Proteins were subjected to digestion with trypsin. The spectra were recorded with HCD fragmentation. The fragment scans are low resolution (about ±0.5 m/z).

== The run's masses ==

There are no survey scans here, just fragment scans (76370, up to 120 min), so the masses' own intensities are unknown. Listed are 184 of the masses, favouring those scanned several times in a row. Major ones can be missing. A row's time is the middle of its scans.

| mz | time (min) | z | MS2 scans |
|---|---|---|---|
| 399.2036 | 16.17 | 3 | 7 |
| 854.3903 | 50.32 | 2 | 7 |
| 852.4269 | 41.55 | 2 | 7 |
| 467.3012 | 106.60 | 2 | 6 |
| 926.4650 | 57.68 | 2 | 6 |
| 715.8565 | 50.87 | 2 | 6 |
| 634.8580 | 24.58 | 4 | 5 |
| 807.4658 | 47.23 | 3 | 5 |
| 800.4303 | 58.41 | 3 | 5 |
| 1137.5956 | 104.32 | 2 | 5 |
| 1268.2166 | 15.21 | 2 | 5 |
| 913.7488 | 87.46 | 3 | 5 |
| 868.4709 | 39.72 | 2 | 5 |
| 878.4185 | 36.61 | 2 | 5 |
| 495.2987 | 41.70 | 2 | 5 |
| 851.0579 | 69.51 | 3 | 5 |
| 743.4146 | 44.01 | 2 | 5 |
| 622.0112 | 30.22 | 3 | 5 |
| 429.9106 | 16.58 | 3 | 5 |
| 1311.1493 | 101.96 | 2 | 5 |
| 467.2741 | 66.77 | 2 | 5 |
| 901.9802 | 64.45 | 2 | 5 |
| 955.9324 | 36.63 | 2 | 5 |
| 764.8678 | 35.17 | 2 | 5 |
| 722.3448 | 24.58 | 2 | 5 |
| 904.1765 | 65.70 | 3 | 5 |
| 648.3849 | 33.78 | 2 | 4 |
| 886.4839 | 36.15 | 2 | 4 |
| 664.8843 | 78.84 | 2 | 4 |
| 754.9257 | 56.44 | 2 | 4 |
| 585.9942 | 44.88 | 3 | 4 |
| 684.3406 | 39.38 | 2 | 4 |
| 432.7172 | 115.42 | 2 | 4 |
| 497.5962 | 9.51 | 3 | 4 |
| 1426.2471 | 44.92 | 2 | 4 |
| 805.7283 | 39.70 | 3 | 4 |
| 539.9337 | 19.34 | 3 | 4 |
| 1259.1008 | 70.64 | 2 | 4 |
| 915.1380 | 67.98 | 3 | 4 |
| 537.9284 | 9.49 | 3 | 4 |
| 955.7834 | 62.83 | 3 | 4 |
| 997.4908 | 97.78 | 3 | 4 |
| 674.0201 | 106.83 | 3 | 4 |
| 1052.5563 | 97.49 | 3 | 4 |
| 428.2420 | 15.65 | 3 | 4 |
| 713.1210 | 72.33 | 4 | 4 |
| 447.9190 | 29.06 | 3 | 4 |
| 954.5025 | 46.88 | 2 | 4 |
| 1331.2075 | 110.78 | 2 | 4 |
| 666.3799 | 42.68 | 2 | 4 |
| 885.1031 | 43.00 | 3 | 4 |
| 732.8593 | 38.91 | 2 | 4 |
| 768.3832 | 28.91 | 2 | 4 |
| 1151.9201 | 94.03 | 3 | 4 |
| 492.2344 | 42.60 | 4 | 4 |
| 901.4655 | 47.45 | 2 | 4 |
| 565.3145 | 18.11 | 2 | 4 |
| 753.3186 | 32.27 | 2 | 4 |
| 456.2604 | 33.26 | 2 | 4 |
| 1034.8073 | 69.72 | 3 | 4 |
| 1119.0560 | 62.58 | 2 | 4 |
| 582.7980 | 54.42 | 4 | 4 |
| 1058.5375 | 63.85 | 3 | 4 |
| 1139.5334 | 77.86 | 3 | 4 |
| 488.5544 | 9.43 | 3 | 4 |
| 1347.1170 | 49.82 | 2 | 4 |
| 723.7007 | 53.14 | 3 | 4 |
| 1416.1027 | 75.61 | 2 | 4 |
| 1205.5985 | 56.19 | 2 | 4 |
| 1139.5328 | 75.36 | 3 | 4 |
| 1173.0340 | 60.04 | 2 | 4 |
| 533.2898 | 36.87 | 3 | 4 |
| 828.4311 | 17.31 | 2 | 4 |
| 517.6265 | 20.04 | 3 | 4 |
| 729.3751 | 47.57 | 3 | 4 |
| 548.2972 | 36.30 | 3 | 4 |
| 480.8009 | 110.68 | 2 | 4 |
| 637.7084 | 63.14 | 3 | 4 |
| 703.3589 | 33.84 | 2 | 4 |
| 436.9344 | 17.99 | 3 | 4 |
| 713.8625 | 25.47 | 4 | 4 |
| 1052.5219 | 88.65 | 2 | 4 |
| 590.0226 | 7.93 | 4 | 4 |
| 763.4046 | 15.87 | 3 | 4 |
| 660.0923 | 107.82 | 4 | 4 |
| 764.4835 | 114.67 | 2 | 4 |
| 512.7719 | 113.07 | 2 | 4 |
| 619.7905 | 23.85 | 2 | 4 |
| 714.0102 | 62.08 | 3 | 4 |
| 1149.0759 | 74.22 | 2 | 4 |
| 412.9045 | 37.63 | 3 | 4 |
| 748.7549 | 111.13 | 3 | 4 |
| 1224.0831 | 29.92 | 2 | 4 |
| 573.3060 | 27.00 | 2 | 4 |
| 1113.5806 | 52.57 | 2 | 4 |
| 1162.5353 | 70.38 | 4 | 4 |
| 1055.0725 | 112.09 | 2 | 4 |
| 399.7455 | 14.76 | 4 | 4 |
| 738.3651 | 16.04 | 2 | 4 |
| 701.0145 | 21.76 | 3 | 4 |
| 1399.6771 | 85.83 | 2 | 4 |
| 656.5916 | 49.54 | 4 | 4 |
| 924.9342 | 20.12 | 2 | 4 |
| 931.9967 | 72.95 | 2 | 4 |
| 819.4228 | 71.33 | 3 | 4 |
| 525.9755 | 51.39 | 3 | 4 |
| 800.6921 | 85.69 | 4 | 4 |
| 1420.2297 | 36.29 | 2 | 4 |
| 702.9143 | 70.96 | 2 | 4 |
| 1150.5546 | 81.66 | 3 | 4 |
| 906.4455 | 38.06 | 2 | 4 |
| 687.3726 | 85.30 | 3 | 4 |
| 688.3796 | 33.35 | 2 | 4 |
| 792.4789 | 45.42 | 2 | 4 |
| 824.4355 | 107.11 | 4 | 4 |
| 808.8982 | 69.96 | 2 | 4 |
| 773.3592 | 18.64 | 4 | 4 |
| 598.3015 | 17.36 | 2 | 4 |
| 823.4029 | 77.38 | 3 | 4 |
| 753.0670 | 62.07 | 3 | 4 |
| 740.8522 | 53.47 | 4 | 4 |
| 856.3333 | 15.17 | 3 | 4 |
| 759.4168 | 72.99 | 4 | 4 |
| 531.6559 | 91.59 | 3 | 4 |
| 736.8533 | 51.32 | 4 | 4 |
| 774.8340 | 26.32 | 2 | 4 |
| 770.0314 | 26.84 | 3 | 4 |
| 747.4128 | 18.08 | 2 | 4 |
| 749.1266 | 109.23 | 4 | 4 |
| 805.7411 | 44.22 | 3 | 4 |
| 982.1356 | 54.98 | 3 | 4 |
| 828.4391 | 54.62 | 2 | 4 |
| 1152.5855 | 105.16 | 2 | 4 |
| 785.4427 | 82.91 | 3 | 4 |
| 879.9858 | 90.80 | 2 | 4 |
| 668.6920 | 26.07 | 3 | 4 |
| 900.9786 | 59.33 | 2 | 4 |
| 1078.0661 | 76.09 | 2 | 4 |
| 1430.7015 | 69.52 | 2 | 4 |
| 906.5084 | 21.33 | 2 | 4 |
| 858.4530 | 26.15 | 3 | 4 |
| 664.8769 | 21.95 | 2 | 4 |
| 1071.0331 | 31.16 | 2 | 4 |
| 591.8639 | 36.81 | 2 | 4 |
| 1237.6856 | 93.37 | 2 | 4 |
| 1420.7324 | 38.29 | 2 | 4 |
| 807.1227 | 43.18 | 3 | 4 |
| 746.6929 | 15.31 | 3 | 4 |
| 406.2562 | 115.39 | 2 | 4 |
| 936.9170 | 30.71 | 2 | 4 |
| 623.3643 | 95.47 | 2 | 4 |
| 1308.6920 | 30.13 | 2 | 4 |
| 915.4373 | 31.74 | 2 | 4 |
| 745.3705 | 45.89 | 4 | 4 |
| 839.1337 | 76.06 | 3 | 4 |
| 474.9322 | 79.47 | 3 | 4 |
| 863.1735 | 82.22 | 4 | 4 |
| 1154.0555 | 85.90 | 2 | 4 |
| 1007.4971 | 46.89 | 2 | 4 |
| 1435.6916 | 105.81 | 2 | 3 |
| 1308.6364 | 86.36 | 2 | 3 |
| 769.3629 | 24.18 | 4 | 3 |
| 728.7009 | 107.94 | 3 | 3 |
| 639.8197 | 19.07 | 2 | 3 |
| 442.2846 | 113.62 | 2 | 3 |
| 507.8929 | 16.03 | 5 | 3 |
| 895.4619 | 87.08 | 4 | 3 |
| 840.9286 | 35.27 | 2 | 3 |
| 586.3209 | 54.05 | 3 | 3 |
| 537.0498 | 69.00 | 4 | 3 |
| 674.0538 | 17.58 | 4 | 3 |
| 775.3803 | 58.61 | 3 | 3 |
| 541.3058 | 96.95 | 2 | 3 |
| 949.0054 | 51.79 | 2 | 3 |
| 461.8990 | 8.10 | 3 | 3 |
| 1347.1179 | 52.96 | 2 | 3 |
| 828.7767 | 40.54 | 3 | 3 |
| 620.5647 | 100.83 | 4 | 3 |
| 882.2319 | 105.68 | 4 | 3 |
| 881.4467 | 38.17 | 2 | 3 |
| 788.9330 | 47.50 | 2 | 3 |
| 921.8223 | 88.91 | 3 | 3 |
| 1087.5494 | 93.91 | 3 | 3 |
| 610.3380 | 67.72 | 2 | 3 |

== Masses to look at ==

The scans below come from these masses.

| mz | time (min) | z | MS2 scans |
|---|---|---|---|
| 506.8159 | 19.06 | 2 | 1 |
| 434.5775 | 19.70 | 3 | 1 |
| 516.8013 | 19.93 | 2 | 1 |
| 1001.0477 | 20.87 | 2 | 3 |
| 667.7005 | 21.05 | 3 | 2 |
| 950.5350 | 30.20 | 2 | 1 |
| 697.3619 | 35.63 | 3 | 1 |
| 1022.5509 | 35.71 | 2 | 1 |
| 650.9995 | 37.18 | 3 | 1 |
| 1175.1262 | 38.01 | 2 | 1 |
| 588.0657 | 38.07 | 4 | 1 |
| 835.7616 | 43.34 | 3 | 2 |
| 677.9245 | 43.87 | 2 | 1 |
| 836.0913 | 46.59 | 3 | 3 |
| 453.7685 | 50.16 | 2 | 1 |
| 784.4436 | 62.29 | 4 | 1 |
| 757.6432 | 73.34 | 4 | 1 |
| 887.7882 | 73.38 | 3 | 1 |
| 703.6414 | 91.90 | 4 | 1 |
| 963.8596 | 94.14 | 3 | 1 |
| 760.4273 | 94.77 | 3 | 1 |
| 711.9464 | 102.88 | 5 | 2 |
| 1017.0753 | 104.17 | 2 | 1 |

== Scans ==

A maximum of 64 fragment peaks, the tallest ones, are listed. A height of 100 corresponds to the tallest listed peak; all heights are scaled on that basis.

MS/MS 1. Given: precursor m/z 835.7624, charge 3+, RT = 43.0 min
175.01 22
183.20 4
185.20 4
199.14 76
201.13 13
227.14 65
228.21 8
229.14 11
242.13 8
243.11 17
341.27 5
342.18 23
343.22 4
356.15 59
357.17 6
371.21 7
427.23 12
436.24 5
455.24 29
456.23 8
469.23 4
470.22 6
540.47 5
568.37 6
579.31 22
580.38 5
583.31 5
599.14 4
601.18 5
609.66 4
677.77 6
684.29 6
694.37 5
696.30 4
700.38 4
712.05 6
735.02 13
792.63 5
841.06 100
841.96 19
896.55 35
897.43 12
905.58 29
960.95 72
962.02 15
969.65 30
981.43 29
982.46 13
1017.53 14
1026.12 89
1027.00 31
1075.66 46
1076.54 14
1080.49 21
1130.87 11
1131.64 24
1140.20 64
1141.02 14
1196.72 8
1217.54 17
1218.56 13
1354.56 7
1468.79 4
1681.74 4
Top candidate: ILEVLQEPDNHHVSAEDLYKR (confidence 0.99)
Fragment ions:
ion	m/z
y1	175.01
a2	199.14
b2	227.14
b3	356.15
b3 isotope	357.17
a4	427.23
b4	455.24
b4 isotope	456.23
b5	568.37
y4	579.31
y4 isotope	580.38
y11^2	677.77
y17^3	684.29
y5	694.37
b6	696.30
y12^2	735.02
y14^2	841.06
y15-H2O^2	896.55
y15^2	905.58
y16^2	969.65
y8	981.43
y8 isotope	982.46
y17^2	1026.12
y18^2	1075.66
y9	1080.49
y19^2	1140.20
y20^2	1196.72
y10	1217.54
y10 isotope	1218.56
y11	1354.56
y12	1468.79

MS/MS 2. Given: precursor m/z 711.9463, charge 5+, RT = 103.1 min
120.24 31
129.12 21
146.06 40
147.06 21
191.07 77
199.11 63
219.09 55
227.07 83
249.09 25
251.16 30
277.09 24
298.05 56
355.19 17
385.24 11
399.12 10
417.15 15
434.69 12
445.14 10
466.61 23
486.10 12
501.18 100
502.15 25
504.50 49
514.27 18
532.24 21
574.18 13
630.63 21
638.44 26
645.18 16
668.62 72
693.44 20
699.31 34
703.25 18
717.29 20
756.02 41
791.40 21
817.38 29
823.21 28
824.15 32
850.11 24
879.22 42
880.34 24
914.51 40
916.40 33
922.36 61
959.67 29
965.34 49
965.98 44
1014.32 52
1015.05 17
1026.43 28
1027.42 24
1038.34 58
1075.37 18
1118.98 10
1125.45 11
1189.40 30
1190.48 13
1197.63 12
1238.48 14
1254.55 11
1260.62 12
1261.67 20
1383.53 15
Top candidate: MSPEAFEESVDAIRLAALDLHAYWMAHPQEK (confidence 0.99)
Fragment ions:
ion	m/z
imm. F	120.24
y1-H2O	129.12
a2	191.07
b2	219.09
y4^2	251.16
b3-H2O	298.05
y6^2	355.19
a4	417.15
b4	445.14
y4	501.18
y4 isotope	502.15
y10^2	630.63
y5	638.44
b6-H2O	645.18
y11^2	699.31
y12^2	756.02
y21^3	817.38
y22^3	850.11
y23^3	879.22
y24^3	922.36
y25^3	965.34
b18^2	965.98
y26^3	1014.32
y8	1026.43
y9	1189.40
y9 isotope	1190.48
y10	1260.62

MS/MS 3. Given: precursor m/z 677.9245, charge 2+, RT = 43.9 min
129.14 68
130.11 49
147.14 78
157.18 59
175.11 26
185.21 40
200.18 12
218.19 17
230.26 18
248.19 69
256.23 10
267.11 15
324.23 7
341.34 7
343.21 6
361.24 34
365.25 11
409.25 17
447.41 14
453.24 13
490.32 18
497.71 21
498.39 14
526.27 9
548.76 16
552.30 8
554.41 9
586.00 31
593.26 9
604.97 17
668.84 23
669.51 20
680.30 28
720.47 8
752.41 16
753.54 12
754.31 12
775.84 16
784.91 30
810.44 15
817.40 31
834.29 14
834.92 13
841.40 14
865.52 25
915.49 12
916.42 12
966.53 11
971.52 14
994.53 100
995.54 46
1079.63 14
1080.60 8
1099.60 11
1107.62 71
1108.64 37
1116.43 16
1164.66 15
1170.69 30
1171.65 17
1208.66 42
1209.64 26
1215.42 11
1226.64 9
Top candidate: AIAQLRVIELTK (confidence 0.99)
Fragment ions:
ion	m/z
y1-H2O	129.14
y1	147.14
a2	157.18
b2	185.21
y2	248.19
b3	256.23
y3-H2O	343.21
y3	361.24
y4	490.32
b10^2	554.41
y10^2	586.00
b11^2	604.97
precursor-H2O^2	668.84
b7	752.41
b8	865.52
y8	971.52
b9	994.53
b9 isotope	995.54
y9	1099.60
b10	1107.62
b10 isotope	1108.64
y10	1170.69
y10 isotope	1171.65
b11	1208.66
b11 isotope	1209.64

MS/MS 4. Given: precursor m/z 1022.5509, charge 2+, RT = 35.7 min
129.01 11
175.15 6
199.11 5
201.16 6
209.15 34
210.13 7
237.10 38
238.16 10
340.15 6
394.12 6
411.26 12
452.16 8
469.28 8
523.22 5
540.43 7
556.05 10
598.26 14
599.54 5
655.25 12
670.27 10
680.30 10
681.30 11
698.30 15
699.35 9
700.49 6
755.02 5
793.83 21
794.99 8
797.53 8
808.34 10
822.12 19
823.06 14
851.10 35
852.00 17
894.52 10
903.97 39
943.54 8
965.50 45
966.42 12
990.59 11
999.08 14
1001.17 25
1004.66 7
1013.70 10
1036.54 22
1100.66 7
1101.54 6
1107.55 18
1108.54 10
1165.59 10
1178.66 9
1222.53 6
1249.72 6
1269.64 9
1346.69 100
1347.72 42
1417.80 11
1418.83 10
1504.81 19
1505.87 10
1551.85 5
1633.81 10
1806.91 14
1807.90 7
Top candidate: APAK[+43.0058]ESAPAAAAPAAQPALAAR (confidence 0.65); or [+43.0058]-APAKESAPAAAAPAAQPALAAR (confidence 0.25)
These differ only in where the modification sits.
Fragment ions, assuming the first:
ion	m/z
y1	175.15
b4-NH3	394.12
b4	411.26
b5-NH3	523.22
y6	598.26
a7	670.27
b7-H2O	680.30
b7-NH3	681.30
b7	698.30
b7 isotope	699.35
y8	797.53
y18-H2O^2 or b18^2	808.34
y10	965.50
y10 isotope	966.42
b11-H2O	990.59
precursor-H2O^2	1013.70
y11	1036.54
y12	1107.55
y12 isotope	1108.54
y13	1178.66
y14	1249.72
y15	1346.69
y15 isotope	1347.72
y16	1417.80
y16 isotope	1418.83
y17	1504.81
y17 isotope	1505.87
y18	1633.81

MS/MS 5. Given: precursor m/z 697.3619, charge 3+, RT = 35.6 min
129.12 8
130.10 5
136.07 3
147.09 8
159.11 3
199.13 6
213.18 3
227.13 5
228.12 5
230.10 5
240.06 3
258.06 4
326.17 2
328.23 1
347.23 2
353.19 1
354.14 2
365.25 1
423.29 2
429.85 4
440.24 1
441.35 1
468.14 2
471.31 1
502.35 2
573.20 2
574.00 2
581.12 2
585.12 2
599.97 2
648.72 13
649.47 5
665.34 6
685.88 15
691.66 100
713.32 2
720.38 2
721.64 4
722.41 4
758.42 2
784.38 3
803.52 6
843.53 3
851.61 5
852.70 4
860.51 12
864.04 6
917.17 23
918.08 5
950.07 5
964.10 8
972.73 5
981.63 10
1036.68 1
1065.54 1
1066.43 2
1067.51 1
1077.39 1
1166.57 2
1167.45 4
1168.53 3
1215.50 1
Top candidate: QELNYLWREERPEVTK (confidence 0.99)
Fragment ions:
ion	m/z
y1-H2O	129.12
imm. Y	136.07
y1	147.09
imm. W	159.11
b2-H2O	240.06
b2	258.06
y3	347.23
y7^2	429.85
y5	573.20
b15^3 or y15-H2O^3	648.72
y10^2	665.34
precursor-H2O^3	691.66
y12^2	803.52
y13^2	860.51
y14^2	917.17
y15^2	981.63

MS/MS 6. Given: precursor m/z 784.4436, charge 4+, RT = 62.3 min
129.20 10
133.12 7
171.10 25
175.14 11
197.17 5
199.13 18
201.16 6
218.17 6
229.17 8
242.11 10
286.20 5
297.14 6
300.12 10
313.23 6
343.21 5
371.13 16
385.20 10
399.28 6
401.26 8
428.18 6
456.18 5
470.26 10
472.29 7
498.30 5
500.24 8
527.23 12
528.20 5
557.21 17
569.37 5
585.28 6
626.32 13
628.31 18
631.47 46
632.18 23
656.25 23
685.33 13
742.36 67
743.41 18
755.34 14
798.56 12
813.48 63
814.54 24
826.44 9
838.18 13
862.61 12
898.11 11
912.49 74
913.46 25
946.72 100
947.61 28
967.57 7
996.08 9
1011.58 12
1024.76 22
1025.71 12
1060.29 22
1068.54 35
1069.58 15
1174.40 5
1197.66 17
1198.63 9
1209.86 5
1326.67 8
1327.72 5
Top candidate: not identified

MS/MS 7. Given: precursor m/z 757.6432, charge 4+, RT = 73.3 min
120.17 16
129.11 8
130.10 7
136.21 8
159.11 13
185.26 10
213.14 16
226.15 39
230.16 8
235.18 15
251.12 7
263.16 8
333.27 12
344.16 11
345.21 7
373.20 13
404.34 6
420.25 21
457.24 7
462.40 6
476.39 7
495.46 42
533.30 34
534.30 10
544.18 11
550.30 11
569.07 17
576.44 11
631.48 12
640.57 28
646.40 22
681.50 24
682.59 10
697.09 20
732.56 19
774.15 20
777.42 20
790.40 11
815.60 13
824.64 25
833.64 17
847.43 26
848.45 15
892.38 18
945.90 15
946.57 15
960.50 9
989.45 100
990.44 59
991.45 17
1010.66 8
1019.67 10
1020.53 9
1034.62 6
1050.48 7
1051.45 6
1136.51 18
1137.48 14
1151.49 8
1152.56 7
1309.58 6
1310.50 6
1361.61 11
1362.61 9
Top candidate: GTLKGHNGWVTQIATTPQFPDMILSASR via the M+1 peak (confidence 0.90)
Fragment ions:
ion	m/z
imm. F	120.17
y3	333.27
y4	420.25
b5	457.24
b9^2	476.39
y9^2	495.46
y5	533.30
y5 isotope	534.30
y10^2	569.07
b11^2	576.44
b12^2	640.57
y6	646.40
y12^2	681.50
b13^2	697.09
b14^2	732.56
b15-H2O^2 or y14-NH3^2	774.15
y7	777.42
b16-H2O^2	824.64
b16^2	833.64
y8	892.38
b18^2	945.90
y9	989.45
y9 isotope	990.44
b19-H2O^2	1010.66
b19^2	1019.67
b10	1050.48
b10 isotope	1051.45
y10	1136.51
y10 isotope	1137.48
b11	1151.49
b11 isotope	1152.56
y12	1361.61
y12 isotope	1362.61

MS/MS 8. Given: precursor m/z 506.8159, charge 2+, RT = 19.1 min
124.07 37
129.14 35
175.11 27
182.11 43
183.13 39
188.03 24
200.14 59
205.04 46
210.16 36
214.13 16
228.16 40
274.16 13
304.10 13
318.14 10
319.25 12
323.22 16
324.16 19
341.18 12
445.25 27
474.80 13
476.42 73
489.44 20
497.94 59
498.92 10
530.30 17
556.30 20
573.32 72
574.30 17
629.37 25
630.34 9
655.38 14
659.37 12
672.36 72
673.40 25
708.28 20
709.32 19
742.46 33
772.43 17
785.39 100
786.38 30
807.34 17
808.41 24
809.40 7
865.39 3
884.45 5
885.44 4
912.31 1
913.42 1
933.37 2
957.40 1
Top candidate: QVIVQK[+43.0058]VR (confidence 0.90)
Fragment ions:
ion	m/z
y1	175.11
a2	200.14
b2-H2O	210.16
b2	228.16
y2	274.16
b3-H2O	323.22
b3-NH3	324.16
b3	341.18
y3	445.25
precursor-H2O^2	497.94
y4-NH3	556.30
y4	573.32
y4 isotope	574.30
y5-NH3	655.38
y5	672.36
y5 isotope	673.40
y6	785.39
y6 isotope	786.38
y7	884.45

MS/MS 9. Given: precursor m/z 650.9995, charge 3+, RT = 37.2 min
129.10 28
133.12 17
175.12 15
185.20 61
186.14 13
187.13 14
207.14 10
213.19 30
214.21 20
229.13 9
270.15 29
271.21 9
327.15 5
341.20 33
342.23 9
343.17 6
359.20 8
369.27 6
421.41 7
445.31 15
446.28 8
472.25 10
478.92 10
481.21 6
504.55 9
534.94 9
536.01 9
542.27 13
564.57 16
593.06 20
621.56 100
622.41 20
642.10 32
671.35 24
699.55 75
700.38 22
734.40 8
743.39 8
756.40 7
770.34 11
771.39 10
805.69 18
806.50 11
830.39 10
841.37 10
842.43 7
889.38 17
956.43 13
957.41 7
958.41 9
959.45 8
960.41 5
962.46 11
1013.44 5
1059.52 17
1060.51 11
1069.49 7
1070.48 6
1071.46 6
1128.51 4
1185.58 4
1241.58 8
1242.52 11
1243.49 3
Top candidate: [+42.0106]-MPRGSRWGSQGVGQHLR (confidence 0.99)
Fragment ions:
ion	m/z
y1	175.12
y3^2	213.19
y2-H2O	270.15
b11^2	621.56
b12^2	671.35
b13^2	699.55
y13^2	734.40
y15^2	841.37
y16^2 or b16^2	889.38
b10	1185.58
b11	1242.52
b11 isotope	1243.49

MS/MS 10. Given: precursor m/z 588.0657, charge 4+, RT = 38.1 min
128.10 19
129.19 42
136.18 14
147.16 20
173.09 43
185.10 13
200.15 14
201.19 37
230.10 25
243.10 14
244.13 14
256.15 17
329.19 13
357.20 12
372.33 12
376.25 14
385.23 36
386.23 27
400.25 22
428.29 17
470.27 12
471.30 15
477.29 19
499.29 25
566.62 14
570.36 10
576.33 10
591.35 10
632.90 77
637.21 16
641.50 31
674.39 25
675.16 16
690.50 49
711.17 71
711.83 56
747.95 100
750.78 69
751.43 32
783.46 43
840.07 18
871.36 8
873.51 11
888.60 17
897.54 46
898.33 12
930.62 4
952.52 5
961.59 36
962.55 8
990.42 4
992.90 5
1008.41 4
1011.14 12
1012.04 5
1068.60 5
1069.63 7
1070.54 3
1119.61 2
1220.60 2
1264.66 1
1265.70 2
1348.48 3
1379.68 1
Top candidate: VTQVKDLAN[+0.9840]DGYRAIQVTTGAK (confidence 0.95)
Fragment ions:
ion	m/z
y1-H2O	129.19
imm. Y	136.18
y1	147.16
a2	173.09
y2-H2O	200.15
b2	201.19
b3	329.19
y4	376.25
b4	428.29
y5	477.29
y14^3	499.29
y6	576.33
y12^2	632.90
y18^3	641.50
y13^2	690.50
b20^3	711.83
y14^2	747.95
y21^3	750.78
y15^2	783.46
y16^2	840.07
y9	888.60
y17^2	897.54
y18^2	961.59
y19^2	1011.14
b10-NH3	1068.60
y12	1264.66
y13	1379.68

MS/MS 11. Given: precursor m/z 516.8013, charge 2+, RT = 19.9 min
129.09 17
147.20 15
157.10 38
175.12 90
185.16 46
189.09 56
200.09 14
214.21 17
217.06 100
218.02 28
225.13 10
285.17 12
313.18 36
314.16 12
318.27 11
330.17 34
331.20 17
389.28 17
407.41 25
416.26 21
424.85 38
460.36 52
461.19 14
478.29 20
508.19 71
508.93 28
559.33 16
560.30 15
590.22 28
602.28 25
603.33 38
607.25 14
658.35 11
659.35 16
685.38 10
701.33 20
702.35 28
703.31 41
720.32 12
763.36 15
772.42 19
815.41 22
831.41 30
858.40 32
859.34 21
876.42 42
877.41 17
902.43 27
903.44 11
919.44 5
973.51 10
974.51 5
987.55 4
Top candidate: LAQLEFRR (confidence 0.99)
Fragment ions:
ion	m/z
a2	157.10
y1	175.12
b2	185.16
a3	285.17
b3	313.18
y2	331.20
y6^2	424.85
y7^2 or y3-H2O	460.36
y3	478.29
precursor-H2O^2	508.19
y4	607.25
b6-NH3	685.38
b6	702.35
y5	720.32
y6-NH3	831.41
b7	858.40
b7 isotope	859.34
y7-NH3	902.43
y7-NH3 isotope	903.44
y7	919.44

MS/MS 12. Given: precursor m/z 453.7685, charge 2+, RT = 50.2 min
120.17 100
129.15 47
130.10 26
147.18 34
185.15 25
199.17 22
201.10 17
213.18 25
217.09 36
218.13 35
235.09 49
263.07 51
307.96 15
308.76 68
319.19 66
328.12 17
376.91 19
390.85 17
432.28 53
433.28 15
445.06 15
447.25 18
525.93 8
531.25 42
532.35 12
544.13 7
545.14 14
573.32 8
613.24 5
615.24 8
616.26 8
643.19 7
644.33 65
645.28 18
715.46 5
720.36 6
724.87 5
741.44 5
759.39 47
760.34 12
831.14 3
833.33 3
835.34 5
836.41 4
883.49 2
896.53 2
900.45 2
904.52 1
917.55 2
Top candidate: FDLVITAK (confidence 0.99)
Fragment ions:
ion	m/z
y1-H2O	129.15
y1	147.18
y2-NH3	201.10
y4^2	217.09
y2	218.13
a2	235.09
b2	263.07
y3	319.19
y4	432.28
y4 isotope	433.28
precursor-H2O^2	445.06
a4	447.25
y5	531.25
y5 isotope	532.35
y6	644.33
y6 isotope	645.28
y7-H2O	741.44
y7	759.39

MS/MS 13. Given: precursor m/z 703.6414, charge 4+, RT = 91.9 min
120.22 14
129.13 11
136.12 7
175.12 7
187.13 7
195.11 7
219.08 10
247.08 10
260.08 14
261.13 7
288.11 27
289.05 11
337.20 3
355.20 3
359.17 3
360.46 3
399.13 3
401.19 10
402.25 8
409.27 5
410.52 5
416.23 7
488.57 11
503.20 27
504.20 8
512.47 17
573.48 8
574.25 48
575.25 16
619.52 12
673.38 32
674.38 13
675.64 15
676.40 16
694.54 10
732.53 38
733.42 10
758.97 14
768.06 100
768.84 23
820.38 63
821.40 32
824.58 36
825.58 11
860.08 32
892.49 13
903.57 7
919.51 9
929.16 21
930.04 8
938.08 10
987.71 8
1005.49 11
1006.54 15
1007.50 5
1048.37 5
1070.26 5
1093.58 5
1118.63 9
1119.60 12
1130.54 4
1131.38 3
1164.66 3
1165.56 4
Top candidate: GHTLTLSERNQLLAIASSVFVASQLR (confidence 0.99)
Fragment ions:
ion	m/z
y1	175.12
b2	195.11
y2	288.11
y6^2	337.20
y3-NH3	399.13
b4	409.27
y3	416.23
b13^3	488.57
y4	503.20
y4 isotope	504.20
b14^3	512.47
y5	574.25
y5 isotope	575.25
b11^2	619.52
y6	673.38
y6 isotope	674.38
b12^2	675.64
b13^2	732.53
b14-H2O^2	758.97
b14^2	768.06
y7	820.38
y7 isotope	821.40
b15^2	824.58
b16^2	860.08
b17^2	903.57
y8	919.51
b18-H2O^2	938.08
y9	1006.54
y9 isotope	1007.50
b20^2	1070.26
y10	1093.58
b21^2	1119.60
y11	1164.66

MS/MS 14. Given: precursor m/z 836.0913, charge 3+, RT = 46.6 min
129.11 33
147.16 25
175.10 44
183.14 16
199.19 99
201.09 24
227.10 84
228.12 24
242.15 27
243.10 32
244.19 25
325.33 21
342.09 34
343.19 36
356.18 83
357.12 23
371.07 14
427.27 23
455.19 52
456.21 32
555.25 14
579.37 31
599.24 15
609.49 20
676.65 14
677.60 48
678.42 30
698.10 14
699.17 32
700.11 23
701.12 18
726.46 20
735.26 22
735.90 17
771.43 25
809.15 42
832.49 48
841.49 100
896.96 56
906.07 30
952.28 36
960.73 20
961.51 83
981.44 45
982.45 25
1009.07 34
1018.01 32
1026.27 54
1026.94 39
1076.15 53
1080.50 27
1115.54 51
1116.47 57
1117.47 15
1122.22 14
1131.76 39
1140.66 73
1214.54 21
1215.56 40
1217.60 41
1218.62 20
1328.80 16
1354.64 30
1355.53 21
Top candidate: ILEVLQEPDN[+0.9840]HHVSAEDLYKR (confidence 0.40)
Fragment ions:
ion	m/z
y1	175.10
a2	199.19
b2	227.10
b3	356.18
b3 isotope	357.12
a4	427.27
b4	455.19
y4	579.37
y10^2	609.49
y11^2	677.60
y12-H2O^2	726.46
y12^2 or b19^3	735.26
y14^2	841.49
y15^2	906.07
y8	981.44
y8 isotope	982.45
y17^2	1026.27
y18^2	1076.15
y9	1080.50
y19^2	1140.66
y10	1217.60
y10 isotope	1218.62
y11	1354.64
y11 isotope	1355.53

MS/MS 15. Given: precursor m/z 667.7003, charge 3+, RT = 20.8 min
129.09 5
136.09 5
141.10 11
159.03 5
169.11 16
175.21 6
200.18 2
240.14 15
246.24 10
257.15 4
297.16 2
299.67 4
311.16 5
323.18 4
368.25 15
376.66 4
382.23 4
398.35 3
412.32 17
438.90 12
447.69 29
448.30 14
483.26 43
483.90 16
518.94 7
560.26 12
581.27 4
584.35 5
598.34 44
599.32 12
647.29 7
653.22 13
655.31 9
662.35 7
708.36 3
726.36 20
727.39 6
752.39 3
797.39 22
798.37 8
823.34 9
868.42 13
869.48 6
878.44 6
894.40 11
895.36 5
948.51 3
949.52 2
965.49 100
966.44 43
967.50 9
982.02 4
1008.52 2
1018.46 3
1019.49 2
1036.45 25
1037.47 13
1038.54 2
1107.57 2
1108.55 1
Top candidate: APAKESAPAAAAPAAQPALAAR (confidence 0.99)
Fragment ions:
ion	m/z
a2	141.10
y3^2	159.03
b2	169.11
y1	175.21
b3	240.14
y2	246.24
y6^2	299.67
b4	368.25
b8^2	376.66
b9^2 or y4-H2O	412.32
b10^2	447.69
b11^2 or y5-H2O	483.26
b6	584.35
y6	598.34
y6 isotope	599.32
b7	655.31
y7-H2O	708.36
y7	726.36
y7 isotope	727.39
b8	752.39
y8	797.39
y8 isotope	798.37
b9	823.34
y9	868.42
b20^2	878.44
b10	894.40
b10 isotope	895.36
y10 or b11	965.49
b12-H2O	1018.46
y11 or b12	1036.45
y12	1107.57
y12 isotope	1108.55

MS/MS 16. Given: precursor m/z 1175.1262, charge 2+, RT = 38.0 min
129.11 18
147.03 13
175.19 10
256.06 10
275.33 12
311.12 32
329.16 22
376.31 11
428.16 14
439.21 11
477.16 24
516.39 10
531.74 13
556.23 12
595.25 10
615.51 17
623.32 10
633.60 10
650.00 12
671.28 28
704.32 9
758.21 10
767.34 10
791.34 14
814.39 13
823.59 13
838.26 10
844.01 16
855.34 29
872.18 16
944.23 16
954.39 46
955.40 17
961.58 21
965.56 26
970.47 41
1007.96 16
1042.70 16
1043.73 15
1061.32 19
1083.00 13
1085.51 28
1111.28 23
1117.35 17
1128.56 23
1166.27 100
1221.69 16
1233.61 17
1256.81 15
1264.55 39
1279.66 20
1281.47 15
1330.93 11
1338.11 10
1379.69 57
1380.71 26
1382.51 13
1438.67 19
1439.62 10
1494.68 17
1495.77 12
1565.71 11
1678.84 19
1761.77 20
Same neutral mass as scan 10, at another charge and at about the same time. The peaks in common include scan 10's b3, b4, y1, y5, y12, y13 and y18^2.
Top candidate: VTQVKDLAN[+0.9840]DGYRAIQVTTGAK (confidence 0.99)
Fragment ions:
ion	m/z
y1	147.03
b3-H2O	311.12
b3	329.16
b4	428.16
y5	477.16
b5	556.23
b6	671.28
y7	704.32
b7-NH3	767.34
b15^2	823.59
b8	855.34
y18^2	961.58
b9	970.47
b10	1085.51
precursor-H2O^2	1166.27
y12	1264.55
y13	1379.69
y13 isotope	1380.71
y14	1494.68
y14 isotope	1495.77
y15	1565.71
y16	1678.84

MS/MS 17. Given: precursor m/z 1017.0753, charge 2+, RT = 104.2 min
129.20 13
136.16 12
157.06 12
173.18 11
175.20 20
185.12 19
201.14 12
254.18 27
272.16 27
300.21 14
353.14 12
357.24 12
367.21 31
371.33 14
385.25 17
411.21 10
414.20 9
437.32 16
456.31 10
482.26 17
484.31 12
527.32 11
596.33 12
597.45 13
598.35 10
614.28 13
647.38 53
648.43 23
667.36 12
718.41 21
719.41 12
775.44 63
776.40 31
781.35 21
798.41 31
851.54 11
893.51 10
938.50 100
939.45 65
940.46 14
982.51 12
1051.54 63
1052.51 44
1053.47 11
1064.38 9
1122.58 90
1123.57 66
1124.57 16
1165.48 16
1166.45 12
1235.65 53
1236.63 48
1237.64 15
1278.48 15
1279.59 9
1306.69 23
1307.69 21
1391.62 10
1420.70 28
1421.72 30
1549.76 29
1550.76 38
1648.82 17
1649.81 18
Top candidate: AISIVENALAIYGAPIYVR (confidence 0.99)
Fragment ions:
ion	m/z
imm. Y	136.16
y1-H2O or a2	157.06
y1	175.20
b2	185.12
b3-H2O	254.18
b3	272.16
a4	357.24
b4-H2O	367.21
b4	385.25
y3	437.32
a5	456.31
b5	484.31
b6-NH3	596.33
y5	647.38
y5 isotope	648.43
y6	718.41
y6 isotope	719.41
y7	775.44
y7 isotope	776.40
b8-NH3	781.35
b8	798.41
b9-H2O	893.51
y8	938.50
y8 isotope	939.45
b10	982.51
y9	1051.54
y9 isotope	1052.51
y10	1122.58
y10 isotope	1123.57
y11	1235.65
y11 isotope	1236.63
y12	1306.69
y12 isotope	1307.69
y13	1420.70
y13 isotope	1421.72
y14	1549.76
y15	1648.82
y15 isotope	1649.81

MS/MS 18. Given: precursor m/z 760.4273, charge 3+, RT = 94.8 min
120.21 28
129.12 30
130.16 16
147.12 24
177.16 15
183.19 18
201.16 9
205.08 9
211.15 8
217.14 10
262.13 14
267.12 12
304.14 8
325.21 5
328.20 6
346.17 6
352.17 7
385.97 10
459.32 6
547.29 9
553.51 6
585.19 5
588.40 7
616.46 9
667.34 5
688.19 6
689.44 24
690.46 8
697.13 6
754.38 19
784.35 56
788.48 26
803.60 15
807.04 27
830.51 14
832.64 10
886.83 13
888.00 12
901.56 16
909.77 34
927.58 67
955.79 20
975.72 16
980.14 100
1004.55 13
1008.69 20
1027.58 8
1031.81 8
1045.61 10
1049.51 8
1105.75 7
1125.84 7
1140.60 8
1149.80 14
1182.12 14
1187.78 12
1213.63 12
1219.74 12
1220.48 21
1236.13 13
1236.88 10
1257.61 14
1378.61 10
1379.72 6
Top candidate: ESEVLRLFAEGFLVTEIAKK (confidence 0.99)
Fragment ions:
ion	m/z
imm. F	120.21
y1-H2O	129.12
y1	147.12
b2	217.14
y4	459.32
y10^2	553.51
y5	588.40
b11^2	616.46
y6	689.44
y6 isotope	690.46
precursor-H2O^3	754.38
y7	788.48
y8	901.56
b9-H2O	1027.58
b9	1045.61
y10	1105.75
b11-H2O	1213.63
b12	1378.61
b12 isotope	1379.72

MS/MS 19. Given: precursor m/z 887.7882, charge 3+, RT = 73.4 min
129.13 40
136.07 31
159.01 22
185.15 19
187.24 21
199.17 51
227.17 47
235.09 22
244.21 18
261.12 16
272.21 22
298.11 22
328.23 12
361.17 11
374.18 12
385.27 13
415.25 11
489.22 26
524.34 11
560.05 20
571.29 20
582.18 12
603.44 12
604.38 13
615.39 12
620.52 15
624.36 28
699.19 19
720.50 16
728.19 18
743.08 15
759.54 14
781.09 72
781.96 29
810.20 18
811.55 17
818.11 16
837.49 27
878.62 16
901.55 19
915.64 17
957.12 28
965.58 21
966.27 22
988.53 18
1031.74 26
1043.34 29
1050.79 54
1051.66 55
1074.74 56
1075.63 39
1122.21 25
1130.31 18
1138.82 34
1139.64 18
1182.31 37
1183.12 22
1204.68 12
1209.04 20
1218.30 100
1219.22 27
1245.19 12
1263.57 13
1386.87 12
Top candidate: ILASQSMQQLPTDMQSTLRELNR via the M+1 peak (confidence 0.80)
Fragment ions:
ion	m/z
a2	199.17
b2	227.17
y2-NH3	272.21
b3	298.11
b4	385.27
y10^2	624.36
y19^3	759.54
y13^2	781.09
y7 or y15^2	901.55
y16^2	965.58
y8	988.53
y18^2	1074.74
b20^2	1130.31
y19^2	1138.82
y20^2	1182.31

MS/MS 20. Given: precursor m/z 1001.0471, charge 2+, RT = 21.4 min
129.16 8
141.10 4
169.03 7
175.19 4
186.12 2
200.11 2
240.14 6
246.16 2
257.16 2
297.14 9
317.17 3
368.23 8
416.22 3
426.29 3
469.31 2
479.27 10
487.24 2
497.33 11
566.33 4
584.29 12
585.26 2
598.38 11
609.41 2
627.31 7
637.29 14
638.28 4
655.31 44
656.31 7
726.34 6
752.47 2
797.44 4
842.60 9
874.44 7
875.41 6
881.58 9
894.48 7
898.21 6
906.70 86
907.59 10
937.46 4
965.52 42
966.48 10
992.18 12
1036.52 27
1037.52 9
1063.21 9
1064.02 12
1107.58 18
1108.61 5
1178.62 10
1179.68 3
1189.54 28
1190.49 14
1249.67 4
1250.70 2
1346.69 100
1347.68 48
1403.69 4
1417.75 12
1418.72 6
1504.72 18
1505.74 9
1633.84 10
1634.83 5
Same neutral mass as scan 15, at another charge. Shared peaks include that scan's b8, b10, y1, y2, y6, y7, y8 and y12.
Top candidate: APAKESAPAAAAPAAQPALAAR (confidence 0.99)
Fragment ions:
ion	m/z
a2	141.10
b2	169.03
y1	175.19
b3	240.14
y2	246.16
y3	317.17
b4	368.23
a5	469.31
b5-H2O	479.27
b5	497.33
b6-H2O	566.33
b6	584.29
b6 isotope	585.26
y6	598.38
a7	627.31
b7-H2O	637.29
b7	655.31
b7 isotope	656.31
y7	726.34
b8	752.47
y8	797.44
y19^2	881.58
b10	894.48
a11	937.46
y10 or b11	965.52
precursor-H2O^2	992.18
y11 or b12	1036.52
y12	1107.58
y12 isotope	1108.61
y13	1178.62
y13 isotope	1179.68
y14	1249.67
y14 isotope	1250.70
y15	1346.69
y15 isotope	1347.68
b16	1403.69
y16	1417.75
y16 isotope	1418.72
y17	1504.72
y17 isotope	1505.74
y18	1633.84
y18 isotope	1634.83

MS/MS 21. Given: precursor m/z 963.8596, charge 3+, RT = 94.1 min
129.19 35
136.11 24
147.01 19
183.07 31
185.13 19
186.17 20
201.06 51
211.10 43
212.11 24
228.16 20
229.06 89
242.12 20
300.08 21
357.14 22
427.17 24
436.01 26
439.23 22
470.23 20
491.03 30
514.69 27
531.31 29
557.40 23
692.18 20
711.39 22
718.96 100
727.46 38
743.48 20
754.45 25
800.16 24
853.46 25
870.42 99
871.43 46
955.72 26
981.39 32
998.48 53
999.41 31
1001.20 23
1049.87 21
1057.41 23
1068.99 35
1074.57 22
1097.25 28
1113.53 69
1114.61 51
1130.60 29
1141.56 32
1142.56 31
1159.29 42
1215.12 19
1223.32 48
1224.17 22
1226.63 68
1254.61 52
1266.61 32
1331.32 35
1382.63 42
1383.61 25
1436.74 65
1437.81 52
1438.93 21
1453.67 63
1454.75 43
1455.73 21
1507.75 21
Top candidate: DLSEAQVERLLQAPLIDQPLELRDK (confidence 0.99)
Fragment ions:
ion	m/z
y1	147.01
a2	201.06
b2	229.06
b4-H2O	427.17
b9^2	514.69
y4	531.31
y9^2	557.40
b12^2	692.18
y12^2	718.96
b13^2	727.46
y13^2	754.45
y7-NH3	853.46
y7	870.42
y7 isotope	871.43
y8	998.48
y8 isotope	999.41
y18^2	1074.57
y9	1113.53
y9 isotope	1114.61
b10	1141.56
y21^2	1223.32
y10	1226.63
b11	1254.61
y23^2	1331.32
b12	1382.63
b12 isotope	1383.61
y12	1436.74
y12 isotope	1437.81
b13	1453.67
b13 isotope	1454.75
y13	1507.75

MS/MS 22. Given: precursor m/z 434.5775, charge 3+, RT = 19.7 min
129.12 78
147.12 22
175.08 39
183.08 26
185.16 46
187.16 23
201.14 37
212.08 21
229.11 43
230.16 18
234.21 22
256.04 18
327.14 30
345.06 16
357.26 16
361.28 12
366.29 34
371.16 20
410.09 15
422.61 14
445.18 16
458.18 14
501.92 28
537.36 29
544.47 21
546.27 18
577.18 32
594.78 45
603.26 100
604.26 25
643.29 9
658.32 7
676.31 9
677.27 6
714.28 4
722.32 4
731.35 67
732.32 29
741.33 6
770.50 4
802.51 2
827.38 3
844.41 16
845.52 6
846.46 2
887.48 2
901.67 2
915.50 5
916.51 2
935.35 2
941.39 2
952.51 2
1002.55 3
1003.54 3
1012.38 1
Top candidate: LDASAIKGTGVGGR (confidence 0.99)
Fragment ions:
ion	m/z
y1	175.08
a2	201.14
b2-NH3	212.08
b2	229.11
y8-H2O^2	357.26
y8^2	366.29
y4-NH3	371.16
y9^2	422.61
y5	445.18
y11^2	501.92
y12^2	537.36
y6	546.27
y13^2	594.78
y7	603.26
y7 isotope	604.26
y8-NH3	714.28
y8	731.35
y8 isotope	732.32
y9-NH3	827.38
y9	844.41
y9 isotope	845.52
y10	915.50
y10 isotope	916.51
y11	1002.55

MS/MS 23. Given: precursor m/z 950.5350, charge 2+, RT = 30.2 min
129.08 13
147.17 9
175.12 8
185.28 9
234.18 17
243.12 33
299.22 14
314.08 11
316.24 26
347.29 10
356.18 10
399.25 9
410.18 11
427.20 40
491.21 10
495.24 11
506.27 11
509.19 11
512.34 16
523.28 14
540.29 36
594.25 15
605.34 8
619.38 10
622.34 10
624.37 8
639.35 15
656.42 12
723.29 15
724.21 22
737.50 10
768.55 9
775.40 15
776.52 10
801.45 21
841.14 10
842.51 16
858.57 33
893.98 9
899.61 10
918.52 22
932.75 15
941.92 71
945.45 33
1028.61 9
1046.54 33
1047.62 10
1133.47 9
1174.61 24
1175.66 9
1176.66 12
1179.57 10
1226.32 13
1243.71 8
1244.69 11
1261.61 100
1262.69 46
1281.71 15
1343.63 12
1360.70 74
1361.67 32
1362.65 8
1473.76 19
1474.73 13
Top candidate: LANQLVSQTGLRQGSLSK (confidence 0.99)
Fragment ions:
ion	m/z
y1-H2O	129.08
y1	147.17
y2	234.18
b3	299.22
y3	347.29
a4	399.25
b4-NH3	410.18
b4	427.20
y5	491.21
a5	512.34
b5-NH3	523.28
b5	540.29
y6	619.38
b6-NH3	622.34
b6	639.35
y14^2	737.50
y7	775.40
y7 isotope	776.52
y15^2	801.45
y16^2	858.57
y17^2	893.98
precursor-H2O^2	941.92
y9	945.45
y10	1046.54
y10 isotope	1047.62
y11	1174.61
y11 isotope	1175.66
y12	1261.61
y12 isotope	1262.69
b12	1281.71
y13	1360.70
y13 isotope	1361.67
y14	1473.76
y14 isotope	1474.73

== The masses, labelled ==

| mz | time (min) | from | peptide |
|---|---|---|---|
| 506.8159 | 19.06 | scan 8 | QVIVQK[+43.0058]VR |
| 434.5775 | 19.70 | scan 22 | LDASAIKGTGVGGR |
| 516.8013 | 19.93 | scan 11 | LAQLEFRR |
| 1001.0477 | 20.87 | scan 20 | APAKESAPAAAAPAAQPALAAR |
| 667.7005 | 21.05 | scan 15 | APAKESAPAAAAPAAQPALAAR |
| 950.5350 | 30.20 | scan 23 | LANQLVSQTGLRQGSLSK |
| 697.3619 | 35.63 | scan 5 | QELNYLWREERPEVTK |
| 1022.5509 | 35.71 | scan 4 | APAK[+43.0058]ESAPAAAAPAAQPALAAR (site uncertain) |
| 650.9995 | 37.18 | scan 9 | [+42.0106]-MPRGSRWGSQGVGQHLR |
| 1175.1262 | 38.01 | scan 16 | VTQVKDLAN[+0.9840]DGYRAIQVTTGAK |
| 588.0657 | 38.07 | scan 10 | VTQVKDLAN[+0.9840]DGYRAIQVTTGAK |
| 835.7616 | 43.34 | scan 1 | ILEVLQEPDNHHVSAEDLYKR |
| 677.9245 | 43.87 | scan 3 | AIAQLRVIELTK |
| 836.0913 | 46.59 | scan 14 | ILEVLQEPDN[+0.9840]HHVSAEDLYKR (only a guess) |
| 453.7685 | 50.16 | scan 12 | FDLVITAK |
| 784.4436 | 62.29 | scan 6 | unlabelled |
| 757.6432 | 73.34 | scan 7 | GTLKGHNGWVTQIATTPQFPDMILSASR via the M+1 peak |
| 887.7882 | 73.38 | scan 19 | ILASQSMQQLPTDMQSTLRELNR via the M+1 peak (uncertain) |
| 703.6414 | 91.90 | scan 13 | GHTLTLSERNQLLAIASSVFVASQLR |
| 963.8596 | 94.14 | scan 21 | DLSEAQVERLLQAPLIDQPLELRDK |
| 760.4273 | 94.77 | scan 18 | ESEVLRLFAEGFLVTEIAKK |
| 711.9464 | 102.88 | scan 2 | MSPEAFEESVDAIRLAALDLHAYWMAHPQEK |
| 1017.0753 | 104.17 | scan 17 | AISIVENALAIYGAPIYVR |